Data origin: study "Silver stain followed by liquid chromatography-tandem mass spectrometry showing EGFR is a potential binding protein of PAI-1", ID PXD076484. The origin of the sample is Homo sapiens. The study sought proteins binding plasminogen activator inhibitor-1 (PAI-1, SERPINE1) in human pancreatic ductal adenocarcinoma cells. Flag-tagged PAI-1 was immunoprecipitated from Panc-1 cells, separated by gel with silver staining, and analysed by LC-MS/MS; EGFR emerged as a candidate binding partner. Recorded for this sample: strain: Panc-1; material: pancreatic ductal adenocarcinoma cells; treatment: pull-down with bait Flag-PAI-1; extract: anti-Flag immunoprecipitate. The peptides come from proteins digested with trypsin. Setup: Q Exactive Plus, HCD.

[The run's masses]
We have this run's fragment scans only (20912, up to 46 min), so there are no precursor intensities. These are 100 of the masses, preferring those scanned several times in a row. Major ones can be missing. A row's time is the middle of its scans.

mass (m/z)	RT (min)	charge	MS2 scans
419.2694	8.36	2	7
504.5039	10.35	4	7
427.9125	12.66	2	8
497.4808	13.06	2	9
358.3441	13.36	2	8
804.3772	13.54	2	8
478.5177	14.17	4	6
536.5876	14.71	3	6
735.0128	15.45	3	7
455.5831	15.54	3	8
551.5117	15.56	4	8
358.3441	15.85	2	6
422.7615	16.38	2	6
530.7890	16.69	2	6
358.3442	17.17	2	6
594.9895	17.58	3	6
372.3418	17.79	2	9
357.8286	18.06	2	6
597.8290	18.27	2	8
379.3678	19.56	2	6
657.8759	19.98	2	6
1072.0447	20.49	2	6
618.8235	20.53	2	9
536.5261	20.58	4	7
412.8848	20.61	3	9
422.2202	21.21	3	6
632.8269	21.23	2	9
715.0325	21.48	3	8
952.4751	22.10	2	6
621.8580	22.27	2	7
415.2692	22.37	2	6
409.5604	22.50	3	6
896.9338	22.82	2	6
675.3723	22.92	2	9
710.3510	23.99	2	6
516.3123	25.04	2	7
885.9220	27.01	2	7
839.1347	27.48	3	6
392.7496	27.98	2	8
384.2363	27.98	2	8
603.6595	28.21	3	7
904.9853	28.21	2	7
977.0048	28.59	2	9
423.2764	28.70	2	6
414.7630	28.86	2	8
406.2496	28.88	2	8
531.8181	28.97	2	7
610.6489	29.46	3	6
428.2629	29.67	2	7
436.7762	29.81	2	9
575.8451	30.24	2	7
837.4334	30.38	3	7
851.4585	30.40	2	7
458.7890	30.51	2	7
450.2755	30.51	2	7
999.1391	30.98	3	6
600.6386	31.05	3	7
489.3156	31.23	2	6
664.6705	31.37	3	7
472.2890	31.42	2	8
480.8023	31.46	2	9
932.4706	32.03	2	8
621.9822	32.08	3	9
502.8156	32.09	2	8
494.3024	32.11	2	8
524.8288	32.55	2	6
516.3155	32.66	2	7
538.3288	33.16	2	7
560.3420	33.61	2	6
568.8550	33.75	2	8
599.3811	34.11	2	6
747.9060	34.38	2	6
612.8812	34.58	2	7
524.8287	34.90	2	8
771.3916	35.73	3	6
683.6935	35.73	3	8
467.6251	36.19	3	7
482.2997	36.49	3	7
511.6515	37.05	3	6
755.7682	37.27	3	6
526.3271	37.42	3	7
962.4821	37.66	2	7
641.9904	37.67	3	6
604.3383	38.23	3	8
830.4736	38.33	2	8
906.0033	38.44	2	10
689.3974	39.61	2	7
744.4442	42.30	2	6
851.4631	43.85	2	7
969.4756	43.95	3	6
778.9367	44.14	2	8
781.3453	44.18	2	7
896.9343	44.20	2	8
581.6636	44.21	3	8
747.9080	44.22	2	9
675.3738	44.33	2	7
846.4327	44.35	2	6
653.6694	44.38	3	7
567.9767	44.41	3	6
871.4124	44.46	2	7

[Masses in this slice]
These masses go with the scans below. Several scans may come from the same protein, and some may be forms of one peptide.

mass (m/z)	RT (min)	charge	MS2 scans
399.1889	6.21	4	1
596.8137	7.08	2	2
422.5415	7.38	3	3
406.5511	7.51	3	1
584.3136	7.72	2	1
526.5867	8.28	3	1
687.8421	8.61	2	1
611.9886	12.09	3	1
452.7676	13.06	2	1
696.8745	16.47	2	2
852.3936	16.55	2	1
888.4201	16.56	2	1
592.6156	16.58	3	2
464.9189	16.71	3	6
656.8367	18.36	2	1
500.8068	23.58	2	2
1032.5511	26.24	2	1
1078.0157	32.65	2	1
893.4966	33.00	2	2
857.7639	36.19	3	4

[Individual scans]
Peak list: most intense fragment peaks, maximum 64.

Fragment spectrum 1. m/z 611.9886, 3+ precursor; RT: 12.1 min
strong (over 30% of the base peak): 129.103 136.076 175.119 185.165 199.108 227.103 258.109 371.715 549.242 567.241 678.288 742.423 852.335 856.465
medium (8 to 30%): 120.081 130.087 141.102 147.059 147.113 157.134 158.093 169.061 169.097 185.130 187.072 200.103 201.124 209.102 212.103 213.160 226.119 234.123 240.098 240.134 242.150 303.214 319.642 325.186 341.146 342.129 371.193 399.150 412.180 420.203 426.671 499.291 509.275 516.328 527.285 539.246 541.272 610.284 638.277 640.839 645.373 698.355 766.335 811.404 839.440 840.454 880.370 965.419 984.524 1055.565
Best match: VIPEDGPAAQNPENVKR
Est. probability: 99%
Peak annotations: y(6) = 742.423, a(2) = 185.165, y(1) = 175.119, y(7) = 856.465, y(6)(2+) = 371.715, PEDGPA internal = 567.241, y(4) = 516.328, PED internal = 342.129, y(15)(2+) = 811.404, y(8) = 984.524, b(2) = 213.160, y(12)(2+) = 640.839, y(7)-17 = 839.440, y(9) = 1055.565, PEDG internal = 399.150, y(2) = 303.214, GPA internal = 226.119, NPE internal = 341.146, y(15)(3+) = 541.272, y(1)-17 = 158.093, y(13)(2+) = 698.355, PAA internal = 240.134, y(5) = 645.373

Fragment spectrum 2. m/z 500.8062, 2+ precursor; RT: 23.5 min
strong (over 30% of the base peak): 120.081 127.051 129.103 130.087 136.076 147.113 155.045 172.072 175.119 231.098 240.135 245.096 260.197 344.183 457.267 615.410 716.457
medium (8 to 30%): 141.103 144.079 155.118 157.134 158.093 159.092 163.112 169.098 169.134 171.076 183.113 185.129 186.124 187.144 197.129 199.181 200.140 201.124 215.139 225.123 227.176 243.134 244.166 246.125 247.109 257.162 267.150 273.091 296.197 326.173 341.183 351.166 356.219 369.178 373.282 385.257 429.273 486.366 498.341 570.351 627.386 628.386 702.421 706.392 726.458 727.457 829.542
Best match: GNITELLLK
Est. probability: 99%
Peak annotations: b(2) = 172.072, y(1)-18 = 129.103, y(1) = 147.113, y(6) = 716.457, ITE internal = 344.183, y(2) = 260.197, y(1)-17 = 130.087, b(2)-17 = 155.045, ITEL internal = 457.267, y(5) = 615.410, y(3) = 373.282, y(4) = 486.366, ELL internal = 356.219, b(4)-17 = 369.178, ITE-18 internal = 326.173, y(7) = 829.542, a(3) = 257.162, a(2) = 144.079

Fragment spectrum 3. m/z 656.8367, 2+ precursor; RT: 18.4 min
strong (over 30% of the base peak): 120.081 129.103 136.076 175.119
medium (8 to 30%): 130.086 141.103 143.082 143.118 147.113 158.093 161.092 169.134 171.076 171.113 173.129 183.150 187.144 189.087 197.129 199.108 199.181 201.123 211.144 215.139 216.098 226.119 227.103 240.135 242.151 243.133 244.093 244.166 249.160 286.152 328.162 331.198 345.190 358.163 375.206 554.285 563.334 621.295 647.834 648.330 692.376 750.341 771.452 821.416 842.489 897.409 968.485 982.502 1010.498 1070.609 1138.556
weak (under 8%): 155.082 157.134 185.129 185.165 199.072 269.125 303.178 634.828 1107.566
Best match: STRFEEFLQR
Est. probability: 99%
Peak annotations: y(1) = 175.119, Imm-F = 120.081, y(7) = 968.485, b(6) = 750.341, b(7) = 897.409, y(4) = 563.334, y(1)-17 = 158.093, y(5) = 692.376, b(2) = 189.087, y(6) = 821.416, precursor-17(2+) = 648.330, y(2)-17 = 286.152, b(8) = 1010.498, LQ internal = 242.151, b(5) = 621.295, precursor-18(2+) = 647.834, b(3) = 345.190, a(8) = 982.502, b(3)-17 = 328.162, b(9) = 1138.556, y(8)-17(2+) = 554.285, a(2) = 161.092, b(2)-18 = 171.076, y(2) = 303.178, y(8)-17 = 1107.566

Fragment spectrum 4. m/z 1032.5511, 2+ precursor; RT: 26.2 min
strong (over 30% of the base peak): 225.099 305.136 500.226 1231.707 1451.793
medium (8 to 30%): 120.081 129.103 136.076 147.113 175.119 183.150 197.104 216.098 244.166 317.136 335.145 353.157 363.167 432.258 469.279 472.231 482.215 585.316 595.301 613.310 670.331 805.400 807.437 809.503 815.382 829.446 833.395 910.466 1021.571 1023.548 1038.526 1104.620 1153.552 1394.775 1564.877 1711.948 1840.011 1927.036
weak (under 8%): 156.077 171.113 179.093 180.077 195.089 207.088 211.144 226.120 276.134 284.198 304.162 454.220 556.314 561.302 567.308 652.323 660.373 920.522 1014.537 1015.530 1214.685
Best match: HSQFIGYPITLFVEKER
Est. probability: 99%
Peak annotations: y(10) = 1231.707, b(2) = 225.099, y(12) = 1451.793, b(4) = 500.226, b(3) = 353.157, b(5) = 613.310, y(1) = 175.119, b(7) = 833.395, y(13) = 1564.877, a(4) = 472.231, SQ internal = 216.098, a(5) = 585.316, precursor-18(2+) = 1023.548, y(14) = 1711.948, b(3)-18 = 335.145, a(7) = 805.400, y(3) = 432.258, y(11) = 1394.775, SQF internal = 363.167, b(6) = 670.331, Imm-Y = 136.076, PI-28 internal = 183.150, Imm-F = 120.081, y(8) = 1021.571, a(2) = 197.104, y(6) = 807.437, b(7)-18 = 815.382, b(4)-18 = 482.215, y(15) = 1840.011, b(5)-18 = 595.301, y(16) = 1927.036, PI internal = 211.144, y(4) = 561.302, b(2)-18 = 207.088, y(7) = 920.522, b(6)-18 = 652.323, y(2) = 304.162, y(5) = 660.373, QF internal = 276.134, IG internal = 171.113, y(10)-17 = 1214.685

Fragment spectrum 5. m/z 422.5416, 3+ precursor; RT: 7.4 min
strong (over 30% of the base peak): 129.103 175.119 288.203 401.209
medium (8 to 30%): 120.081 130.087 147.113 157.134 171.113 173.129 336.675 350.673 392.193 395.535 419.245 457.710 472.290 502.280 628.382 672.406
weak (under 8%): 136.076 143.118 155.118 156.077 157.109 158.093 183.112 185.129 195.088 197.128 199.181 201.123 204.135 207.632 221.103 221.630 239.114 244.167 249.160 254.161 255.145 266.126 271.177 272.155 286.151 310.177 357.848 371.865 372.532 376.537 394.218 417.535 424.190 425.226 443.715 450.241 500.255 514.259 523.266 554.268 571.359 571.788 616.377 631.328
Best match: RREEEM(ox)MIR
Est. probability: 99%
Peak annotations: precursor-64(3+) = 401.209, y(1) = 175.119, y(2) = 288.203, y(4)-64 = 502.280, y(3) = 419.245, b(5)(2+) = 350.673, y(1)-17 = 158.093, b(4)-17 = 554.268, b(4)(2+) = 286.151, y(5)-64 = 631.328, b(3)-17 = 425.226, b(3)(2+) = 221.630, y(2)-17 = 271.177, b(2)(2+) = 157.109, b(6)(2+) = 424.190

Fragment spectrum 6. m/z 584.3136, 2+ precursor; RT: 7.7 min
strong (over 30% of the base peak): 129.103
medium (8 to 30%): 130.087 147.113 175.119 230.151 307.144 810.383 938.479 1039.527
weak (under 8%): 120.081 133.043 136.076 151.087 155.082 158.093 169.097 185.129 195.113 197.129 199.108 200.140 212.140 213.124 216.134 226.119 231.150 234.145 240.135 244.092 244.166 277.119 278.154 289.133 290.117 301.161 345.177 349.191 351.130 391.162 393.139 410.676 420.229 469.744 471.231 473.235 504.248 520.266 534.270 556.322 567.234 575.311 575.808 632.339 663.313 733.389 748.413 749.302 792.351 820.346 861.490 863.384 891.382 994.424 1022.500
Best match: KTKFENLC(cam)K
Est. probability: 99%
Peak annotations: y(1)-18 = 129.103, y(1) = 147.113, y(2) = 307.144, y(1)-17 = 130.087, y(6) = 810.383, y(8) = 1039.527, y(7) = 938.479, b(2) = 230.151, Imm-C(cam) = 133.043, Imm-F = 120.081, y(4) = 534.270, y(5) = 663.313, FEN internal = 391.162, y(3) = 420.229, b(2)-18 = 212.140, y(2)-18 = 289.133, y(7)(2+) = 469.744, b(7) = 861.490, b(2)-17 = 213.124, y(2)-17 = 290.117, precursor-18(2+) = 575.311, FENL internal = 504.248, y(8)-17 = 1022.500, y(8)(2+) = 520.266

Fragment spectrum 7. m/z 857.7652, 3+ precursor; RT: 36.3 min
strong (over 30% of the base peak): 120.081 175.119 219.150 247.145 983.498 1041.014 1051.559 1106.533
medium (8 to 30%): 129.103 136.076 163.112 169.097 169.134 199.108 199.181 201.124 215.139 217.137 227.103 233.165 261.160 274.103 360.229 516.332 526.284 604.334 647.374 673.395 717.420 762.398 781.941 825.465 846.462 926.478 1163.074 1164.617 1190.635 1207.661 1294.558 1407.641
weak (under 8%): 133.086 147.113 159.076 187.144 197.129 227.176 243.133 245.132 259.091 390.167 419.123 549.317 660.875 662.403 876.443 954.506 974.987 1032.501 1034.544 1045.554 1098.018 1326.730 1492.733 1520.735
Best match: unknown

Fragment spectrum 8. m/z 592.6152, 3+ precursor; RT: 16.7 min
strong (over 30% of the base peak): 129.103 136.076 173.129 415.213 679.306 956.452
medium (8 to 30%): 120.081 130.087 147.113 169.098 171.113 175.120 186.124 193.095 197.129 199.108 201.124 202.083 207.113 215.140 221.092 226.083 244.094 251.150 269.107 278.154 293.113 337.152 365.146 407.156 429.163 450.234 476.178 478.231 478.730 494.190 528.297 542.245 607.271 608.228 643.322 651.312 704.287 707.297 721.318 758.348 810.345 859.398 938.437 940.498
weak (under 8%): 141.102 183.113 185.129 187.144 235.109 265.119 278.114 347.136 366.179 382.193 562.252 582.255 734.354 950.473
Best match: ISGGYENVPTDDIHMK
Est. probability: 99%
Peak annotations: Imm-Y = 136.076, y(8) = 956.452, y(3) = 415.213, y(1)-18 = 129.103, PTDDIH internal = 679.306, a(2) = 173.129, HM internal = 269.107, y(8)(2+) = 478.730, PTDD internal = 429.163, y(7) = 859.398, y(4) = 528.297, b(2) = 201.124, y(1) = 147.113, SGGY internal = 365.146, b(7) = 721.318, EN internal = 244.094, y(2) = 278.154, YE internal = 293.113, y(8)-18 = 938.437, IH internal = 251.150, y(6) = 758.348, PT-28 internal = 171.113, y(1)-17 = 130.087, YEN internal = 407.156, y(5) = 643.322, PTDDI internal = 542.245, EN-18 internal = 226.083, b(7)-17 = 704.287, VP internal = 197.129, GY-28 internal = 193.095, b(5) = 478.231, PT internal = 199.108, a(5) = 450.234, SGG internal = 202.083, b(6) = 607.271, GY internal = 221.092, GGY internal = 278.114, b(2)-18 = 183.113, YE-28 internal = 265.119, IHM internal = 382.193, DIH internal = 366.179

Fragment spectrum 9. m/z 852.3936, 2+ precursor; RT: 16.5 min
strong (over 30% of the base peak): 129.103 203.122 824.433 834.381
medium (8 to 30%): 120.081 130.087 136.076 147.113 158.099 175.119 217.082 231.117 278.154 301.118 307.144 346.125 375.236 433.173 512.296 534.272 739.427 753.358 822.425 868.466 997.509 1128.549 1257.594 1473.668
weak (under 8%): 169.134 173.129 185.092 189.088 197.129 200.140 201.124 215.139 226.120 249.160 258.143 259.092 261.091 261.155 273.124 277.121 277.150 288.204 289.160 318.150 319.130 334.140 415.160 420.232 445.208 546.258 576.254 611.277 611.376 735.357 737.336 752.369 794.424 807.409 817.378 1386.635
Best match: MVSEEMEEQVHSIR
Est. probability: 99%
Peak annotations: a(2) = 203.122, y(1) = 175.119, y(4) = 512.296, y(12) = 1473.668, y(9) = 1128.549, y(8) = 997.509, b(2) = 231.117, y(3) = 375.236, y(7) = 868.466, SEE internal = 346.125, y(10) = 1257.594, y(6) = 739.427, y(2) = 288.204, b(3) = 318.150, y(12)(2+) = 737.336, y(11) = 1386.635

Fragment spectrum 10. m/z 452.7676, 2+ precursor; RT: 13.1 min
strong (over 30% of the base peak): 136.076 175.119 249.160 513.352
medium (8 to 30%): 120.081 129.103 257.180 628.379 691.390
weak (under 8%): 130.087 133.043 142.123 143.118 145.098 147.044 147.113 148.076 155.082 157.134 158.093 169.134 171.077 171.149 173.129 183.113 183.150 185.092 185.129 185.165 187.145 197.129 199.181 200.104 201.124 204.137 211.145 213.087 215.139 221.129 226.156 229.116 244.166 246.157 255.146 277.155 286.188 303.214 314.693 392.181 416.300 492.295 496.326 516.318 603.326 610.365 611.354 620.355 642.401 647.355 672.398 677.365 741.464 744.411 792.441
Best match: YIDPLKR
Est. probability: 99%
Peak annotations: Imm-Y = 136.076, y(4) = 513.352, a(2) = 249.160, y(1) = 175.119, y(5) = 628.379, y(4)(2+) = 257.180, y(4)-17 = 496.326, b(2) = 277.155, y(6) = 741.464, y(3) = 416.300, y(1)-17 = 158.093, y(2) = 303.214, PL-28 internal = 183.150, y(5)(2+) = 314.693, y(2)-17 = 286.188, PL internal = 211.145, b(3) = 392.181, y(5)-17 = 611.354, DP-28 internal = 185.092, DP internal = 213.087, y(5)-18 = 610.365

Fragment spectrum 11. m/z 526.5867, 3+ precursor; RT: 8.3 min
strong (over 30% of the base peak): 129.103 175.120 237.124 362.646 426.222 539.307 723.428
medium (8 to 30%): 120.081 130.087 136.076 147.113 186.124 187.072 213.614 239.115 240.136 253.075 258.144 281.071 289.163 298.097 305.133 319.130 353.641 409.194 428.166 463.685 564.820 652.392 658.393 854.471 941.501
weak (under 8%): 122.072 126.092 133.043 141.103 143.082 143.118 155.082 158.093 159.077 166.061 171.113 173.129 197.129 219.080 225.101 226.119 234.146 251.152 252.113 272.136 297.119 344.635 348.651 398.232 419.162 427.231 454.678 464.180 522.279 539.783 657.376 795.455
Best match: C(cam)HTTHSMALIHNR
Est. probability: 99%
Peak annotations: y(3) = 426.222, y(1) = 175.120, y(4) = 539.307, y(6) = 723.428, b(6)(2+) = 362.646, b(2) = 298.097, y(5) = 652.392, b(6)-18(2+) = 353.641, b(5)(2+) = 319.130, y(2) = 289.163, y(8) = 941.501, b(8)(2+) = 463.685, y(7) = 854.471, y(3)(2+) = 213.614, y(3)-17 = 409.194, b(7)(2+) = 428.166, HT internal = 239.115, a(1) = 133.043, IH internal = 251.152, b(8)-18(2+) = 454.678, y(2)-17 = 272.136, y(1)-17 = 158.093, y(4)-17 = 522.279, y(9)(2+) = 539.783, SM internal = 219.080, b(7)-18(2+) = 419.162, HS internal = 225.101

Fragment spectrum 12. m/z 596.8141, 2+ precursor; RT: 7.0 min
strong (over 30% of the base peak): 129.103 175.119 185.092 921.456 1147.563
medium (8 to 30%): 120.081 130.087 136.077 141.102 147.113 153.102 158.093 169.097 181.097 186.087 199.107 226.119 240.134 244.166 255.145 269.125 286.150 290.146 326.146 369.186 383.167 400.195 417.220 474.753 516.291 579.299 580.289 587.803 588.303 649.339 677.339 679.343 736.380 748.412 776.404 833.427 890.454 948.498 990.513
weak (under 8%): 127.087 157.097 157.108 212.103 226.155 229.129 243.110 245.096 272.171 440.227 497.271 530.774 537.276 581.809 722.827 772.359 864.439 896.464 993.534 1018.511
Best match: RGEPPQQQPR
Est. probability: 90%
Peak annotations: y(1) = 175.119, b(8) = 921.456, y(1)-17 = 158.093, y(6)-17 = 736.380, y(7)-17(2+) = 417.220, b(3)-17 = 326.146, precursor-17(2+) = 588.303, y(7)-17 = 833.427, a(9) = 990.513, y(2)-17 = 255.145, precursor-18(2+) = 587.803, b(5) = 537.276, b(4) = 440.227, b(9) = 1018.511, y(1)-18 = 157.108, y(2) = 272.171

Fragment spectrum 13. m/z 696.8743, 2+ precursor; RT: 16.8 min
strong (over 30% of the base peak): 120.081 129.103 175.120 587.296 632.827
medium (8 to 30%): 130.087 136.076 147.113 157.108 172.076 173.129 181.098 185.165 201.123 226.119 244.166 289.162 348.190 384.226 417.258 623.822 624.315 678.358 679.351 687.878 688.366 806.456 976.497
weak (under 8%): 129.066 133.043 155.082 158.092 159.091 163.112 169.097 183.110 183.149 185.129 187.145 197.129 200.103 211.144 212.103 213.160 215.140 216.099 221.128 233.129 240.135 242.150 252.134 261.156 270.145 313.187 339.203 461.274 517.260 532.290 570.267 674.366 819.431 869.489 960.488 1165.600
Best match: RAPFDLFENRK
Est. probability: 90%
Peak annotations: y(1)-18 = 129.103, b(5) = 587.296, Imm-F = 120.081, precursor-17(2+) = 688.366, y(1) = 147.113, y(6) = 806.456, y(1)-17 = 130.087, y(3) = 417.258, b(8) = 976.497, b(10)(2+) = 623.822, b(5)-17 = 570.267, y(9) = 1165.600

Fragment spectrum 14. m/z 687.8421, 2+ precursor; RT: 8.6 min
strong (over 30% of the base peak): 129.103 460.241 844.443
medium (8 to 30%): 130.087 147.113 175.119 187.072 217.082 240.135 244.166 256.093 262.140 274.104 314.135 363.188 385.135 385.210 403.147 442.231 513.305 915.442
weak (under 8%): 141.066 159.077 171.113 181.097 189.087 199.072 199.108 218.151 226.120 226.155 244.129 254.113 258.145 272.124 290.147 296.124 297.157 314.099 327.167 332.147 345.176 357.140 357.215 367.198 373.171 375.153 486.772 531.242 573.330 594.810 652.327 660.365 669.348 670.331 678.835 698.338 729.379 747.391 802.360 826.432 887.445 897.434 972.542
Best match: ADSEKPSSIPTDK
Est. probability: 99%
Peak annotations: y(1)-18 = 129.103, y(4) = 460.241, y(8) = 844.443, y(2) = 262.140, EK-18 internal = 240.135, y(1) = 147.113, y(4)-18 = 442.231, b(4)-18 = 385.135, b(2) = 187.072, PTD internal = 314.135, b(3) = 274.104, b(9) = 915.442, y(1)-17 = 130.087, SE internal = 217.082, b(3)-18 = 256.093, y(3) = 363.188, b(4) = 403.147, PSSI internal = 385.210, SE-18 internal = 199.072, y(11)(2+) = 594.810, y(8)-18 = 826.432, y(9)(2+) = 486.772, y(9) = 972.542, y(3)-18 = 345.176, PTD-18 internal = 296.124, y(5) = 573.330, b(9)-18 = 897.434, precursor-18(2+) = 678.835, b(8) = 802.360, PSS internal = 272.124, a(2) = 159.077, y(2)-18 = 244.129, PSS-18 internal = 254.113, PT-28 internal = 171.113, EK internal = 258.145, y(7) = 747.391, b(5) = 531.242, KP internal = 226.155, a(9) = 887.445, y(12)(2+) = 652.327, SE-28 internal = 189.087, y(7)-18 = 729.379, a(4) = 375.153, PT internal = 199.108, PT-18 internal = 181.097

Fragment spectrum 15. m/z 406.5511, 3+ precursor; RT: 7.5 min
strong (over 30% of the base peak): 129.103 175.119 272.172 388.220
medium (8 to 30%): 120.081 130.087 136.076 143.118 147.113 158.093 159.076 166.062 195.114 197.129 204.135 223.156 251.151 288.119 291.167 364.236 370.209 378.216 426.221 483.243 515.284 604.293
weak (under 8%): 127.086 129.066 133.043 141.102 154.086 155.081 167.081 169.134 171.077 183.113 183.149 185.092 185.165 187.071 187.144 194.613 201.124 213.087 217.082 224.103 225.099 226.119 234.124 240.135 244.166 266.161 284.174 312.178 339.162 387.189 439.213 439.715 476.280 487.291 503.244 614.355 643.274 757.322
Best match: KVTGEVTDPSGK
Est. probability: 99%
Peak annotations: y(1)-18 = 129.103, y(4) = 388.220, y(1) = 147.113, y(1)-17 = 130.087, b(5) = 515.284, y(2) = 204.135, y(3) = 291.167, y(6) = 604.293, y(4)-18 = 370.209, TGE internal = 288.119, VTGE internal = 387.189, a(5) = 487.291, y(5) = 503.244, y(4)(2+) = 194.613, b(6) = 614.355

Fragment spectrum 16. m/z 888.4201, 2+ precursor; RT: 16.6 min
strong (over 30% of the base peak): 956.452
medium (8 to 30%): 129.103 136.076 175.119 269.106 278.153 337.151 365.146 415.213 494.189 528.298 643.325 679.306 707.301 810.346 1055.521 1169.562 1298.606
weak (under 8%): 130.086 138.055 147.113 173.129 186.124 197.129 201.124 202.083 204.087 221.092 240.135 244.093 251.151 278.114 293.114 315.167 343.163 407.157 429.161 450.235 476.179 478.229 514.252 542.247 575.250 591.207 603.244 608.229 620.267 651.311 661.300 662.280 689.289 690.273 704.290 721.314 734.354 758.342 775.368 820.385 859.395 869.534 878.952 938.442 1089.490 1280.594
Same neutral mass as scan 8, in a different charge state and at about the same time. Shared peaks include that scan's b(7), y(1), y(2), y(3), y(4), y(5), y(7) and y(8).
Best match: ISGGYENVPTDDIHMK
Est. probability: 99%
Peak annotations: y(8) = 956.452, y(3) = 415.213, Imm-Y = 136.076, PTDDIH internal = 679.306, y(4) = 528.298, y(10) = 1169.562, y(1)-18 = 129.103, SGGY internal = 365.146, y(9) = 1055.521, y(5) = 643.325, HM internal = 269.106, y(11) = 1298.606, y(2) = 278.153, y(8)-18 = 938.442, YEN internal = 407.157, a(5) = 450.235, PTDD internal = 429.161, y(1) = 147.113, b(8) = 820.385, YE internal = 293.114, b(2) = 201.124, PTDDI internal = 542.247, EN internal = 244.093, IH internal = 251.151, a(2) = 173.129, b(7)-17 = 704.290, b(7) = 721.314, b(3)-18 = 240.135, y(7) = 859.395, GGY internal = 278.114, b(4) = 315.167, b(5) = 478.229, SGG internal = 202.083, ENV internal = 343.163, GY internal = 221.092, y(1)-17 = 130.086, y(11)-18 = 1280.594, VP internal = 197.129

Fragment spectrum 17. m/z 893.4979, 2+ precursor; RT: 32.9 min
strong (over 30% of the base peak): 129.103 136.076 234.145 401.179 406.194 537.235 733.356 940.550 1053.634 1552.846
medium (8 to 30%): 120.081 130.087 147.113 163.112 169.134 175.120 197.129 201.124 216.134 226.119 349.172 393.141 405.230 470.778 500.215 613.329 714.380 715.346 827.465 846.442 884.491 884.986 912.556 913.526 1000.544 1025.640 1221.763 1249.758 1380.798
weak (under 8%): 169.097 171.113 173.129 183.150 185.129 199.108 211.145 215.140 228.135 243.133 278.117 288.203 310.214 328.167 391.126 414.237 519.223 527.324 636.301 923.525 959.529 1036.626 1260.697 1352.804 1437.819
Best match: no confident match

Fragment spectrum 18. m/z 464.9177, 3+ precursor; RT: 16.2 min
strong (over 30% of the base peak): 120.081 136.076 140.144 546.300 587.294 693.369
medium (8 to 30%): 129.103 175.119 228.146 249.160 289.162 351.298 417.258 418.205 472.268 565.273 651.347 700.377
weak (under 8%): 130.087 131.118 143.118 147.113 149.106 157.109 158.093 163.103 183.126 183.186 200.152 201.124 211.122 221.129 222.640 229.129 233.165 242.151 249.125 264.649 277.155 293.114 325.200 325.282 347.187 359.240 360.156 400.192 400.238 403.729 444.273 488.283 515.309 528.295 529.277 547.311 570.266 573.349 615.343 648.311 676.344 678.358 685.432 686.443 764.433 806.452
The same neutral mass as scan 13, in a different charge state. The peaks in common include that scan's b(5), y(1), y(3) and y(6).
Best match: RAPFDLFENRK
Est. probability: 99%
Peak annotations: b(5) = 587.294, Imm-F = 120.081, y(4) = 546.300, y(5) = 693.369, b(2) = 228.146, b(4) = 472.268, y(3) = 417.258, b(6) = 700.377, y(1)-18 = 129.103, a(4) = 444.273, y(5)(2+) = 347.187, b(5)-17 = 570.266, y(1) = 147.113, y(6) = 806.452, y(4)-17 = 529.277, b(3) = 325.200, y(5)-17 = 676.344, y(4)-18 = 528.295, PFD internal = 360.156, y(1)-17 = 130.087, b(3)(2+) = 163.103, a(2) = 200.152, b(2)-17 = 211.122, ENR internal = 400.192, y(6)(2+) = 403.729, y(4)-18(2+) = 264.649

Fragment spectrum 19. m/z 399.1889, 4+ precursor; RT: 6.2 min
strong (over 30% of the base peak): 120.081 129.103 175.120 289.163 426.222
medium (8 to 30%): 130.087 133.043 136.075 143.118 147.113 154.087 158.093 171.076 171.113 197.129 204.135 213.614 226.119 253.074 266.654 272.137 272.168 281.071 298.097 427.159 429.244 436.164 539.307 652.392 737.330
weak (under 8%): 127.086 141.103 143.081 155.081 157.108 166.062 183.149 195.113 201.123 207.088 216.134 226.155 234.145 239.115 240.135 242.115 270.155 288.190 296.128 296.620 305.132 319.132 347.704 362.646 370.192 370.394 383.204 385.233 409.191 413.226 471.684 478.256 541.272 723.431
Compared with scan 11, this peptide measures about 15.99 Da heavier. The peaks in common include scan 11's b(6)(2+), y(1), y(2), y(3), y(3)(2+), y(4), y(5) and y(6). Moved by the same mass, divided by the ion's charge: scan 11's b(7)(2+) to 436.164, b(8)(2+) to 471.684.
Best match: C(cam)HTTHSM(ox)ALIHNR
Est. probability: 99%
Peak annotations: y(3) = 426.222, y(1) = 175.120, y(2) = 289.163, y(4) = 539.307, y(3)(2+) = 213.614, b(2) = 298.097, y(2)-17 = 272.137, b(7)(2+) = 436.164, a(1) = 133.043, b(7)-18(2+) = 427.159, y(1)-17 = 158.093, y(5) = 652.392, y(6) = 723.431, y(3)-17 = 409.191, b(8)(2+) = 471.684, b(6)(2+) = 362.646, b(5)(2+) = 319.132, y(4)(2+) = 270.155, y(1)-18 = 157.108

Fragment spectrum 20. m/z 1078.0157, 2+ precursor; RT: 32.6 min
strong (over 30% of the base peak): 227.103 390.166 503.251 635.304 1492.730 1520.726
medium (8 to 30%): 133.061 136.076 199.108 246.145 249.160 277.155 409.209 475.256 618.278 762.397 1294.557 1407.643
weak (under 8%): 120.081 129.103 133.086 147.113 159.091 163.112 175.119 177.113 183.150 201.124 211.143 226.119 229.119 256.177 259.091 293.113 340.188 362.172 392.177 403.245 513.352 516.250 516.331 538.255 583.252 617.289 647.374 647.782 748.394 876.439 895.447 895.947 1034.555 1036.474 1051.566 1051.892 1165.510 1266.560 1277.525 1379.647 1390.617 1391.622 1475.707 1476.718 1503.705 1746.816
Best match: RVFIMDNC(cam)EELIPEYLN
Est. probability: 99%
Peak annotations: PEY internal = 390.166, y(5) = 635.304, a(12) = 1492.730, b(12) = 1520.726, IPEY internal = 503.251, b(6) = 762.397, b(11) = 1407.643, b(10) = 1294.557, Imm-Y = 136.076, y(3) = 409.209, y(1) = 133.061, y(5)-17 = 618.278, y(2) = 246.145, a(11) = 1379.647, Imm-F = 120.081, b(10)(2+) = 647.782, b(4) = 516.331, b(9) = 1165.510, b(5) = 647.374, y(2)-17 = 229.119, IPE internal = 340.188, b(14) = 1746.816, y(5)-18 = 617.289, b(3) = 403.245, b(7) = 876.439, y(6) = 748.394, b(11)-17+i = 1391.622, b(8) = 1036.474, a(10) = 1266.560, b(12)-17 = 1503.705, b(11)-17 = 1390.617, b(2) = 256.177, y(4) = 538.255, b(10)-17 = 1277.525

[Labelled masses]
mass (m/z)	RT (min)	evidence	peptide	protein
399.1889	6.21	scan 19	C(cam)HTTHSM(ox)ALIHNR	MCM4
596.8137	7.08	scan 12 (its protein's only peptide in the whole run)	RGEPPQQQPR	SOWAHB (rests on one peptide)
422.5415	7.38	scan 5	RREEEM(ox)MIR	SFPQ
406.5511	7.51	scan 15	KVTGEVTDPSGK	OSBP
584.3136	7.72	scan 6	KTKFENLC(cam)K	HSP90AA1 (or a close relative)
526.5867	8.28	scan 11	C(cam)HTTHSMALIHNR	MCM4
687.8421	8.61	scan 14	ADSEKPSSIPTDK	PLOD2
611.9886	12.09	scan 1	VIPEDGPAAQNPENVKR	OGDH
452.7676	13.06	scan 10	YIDPLKR	PLOD2
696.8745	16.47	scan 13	RAPFDLFENRK	HSP90AA1
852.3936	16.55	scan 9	MVSEEMEEQVHSIR	KIF2C
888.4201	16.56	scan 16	ISGGYENVPTDDIHMK	PLOD2
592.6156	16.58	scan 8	ISGGYENVPTDDIHMK	PLOD2
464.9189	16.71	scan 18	RAPFDLFENRK	HSP90AA1
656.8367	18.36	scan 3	STRFEEFLQR	OGDH
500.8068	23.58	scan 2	GNITELLLK	SND1
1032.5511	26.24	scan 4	HSQFIGYPITLFVEKER	HSP90AA1
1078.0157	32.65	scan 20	RVFIMDNC(cam)EELIPEYLN	HSP90AA1
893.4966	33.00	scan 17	not assigned	-
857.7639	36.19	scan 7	not assigned	-

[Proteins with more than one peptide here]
- Scans 1 and 3: 2 peptides of 2-oxoglutarate dehydrogenase complex component E1 (OGDH, Q02218). These scans cover residues 261-270 and 884-900 of its 1023 residues.
- Scans 4, 6, 13, 18 and 20: 4 peptides of Heat shock protein HSP 90-alpha (HSP90AA1, P07900). These scans cover residues 210-226, 346-356, 367-383 and 565-573 of its 732 residues. 1 of the peptides could also come from a close relative.
- Scans 8, 10, 14 and 16: 3 peptides of Procollagen-lysine,2-oxoglutarate 5-dioxygenase 2 (PLOD2, O00469). These scans cover residues 26-38, 199-205 and 599-614 of its 737 residues.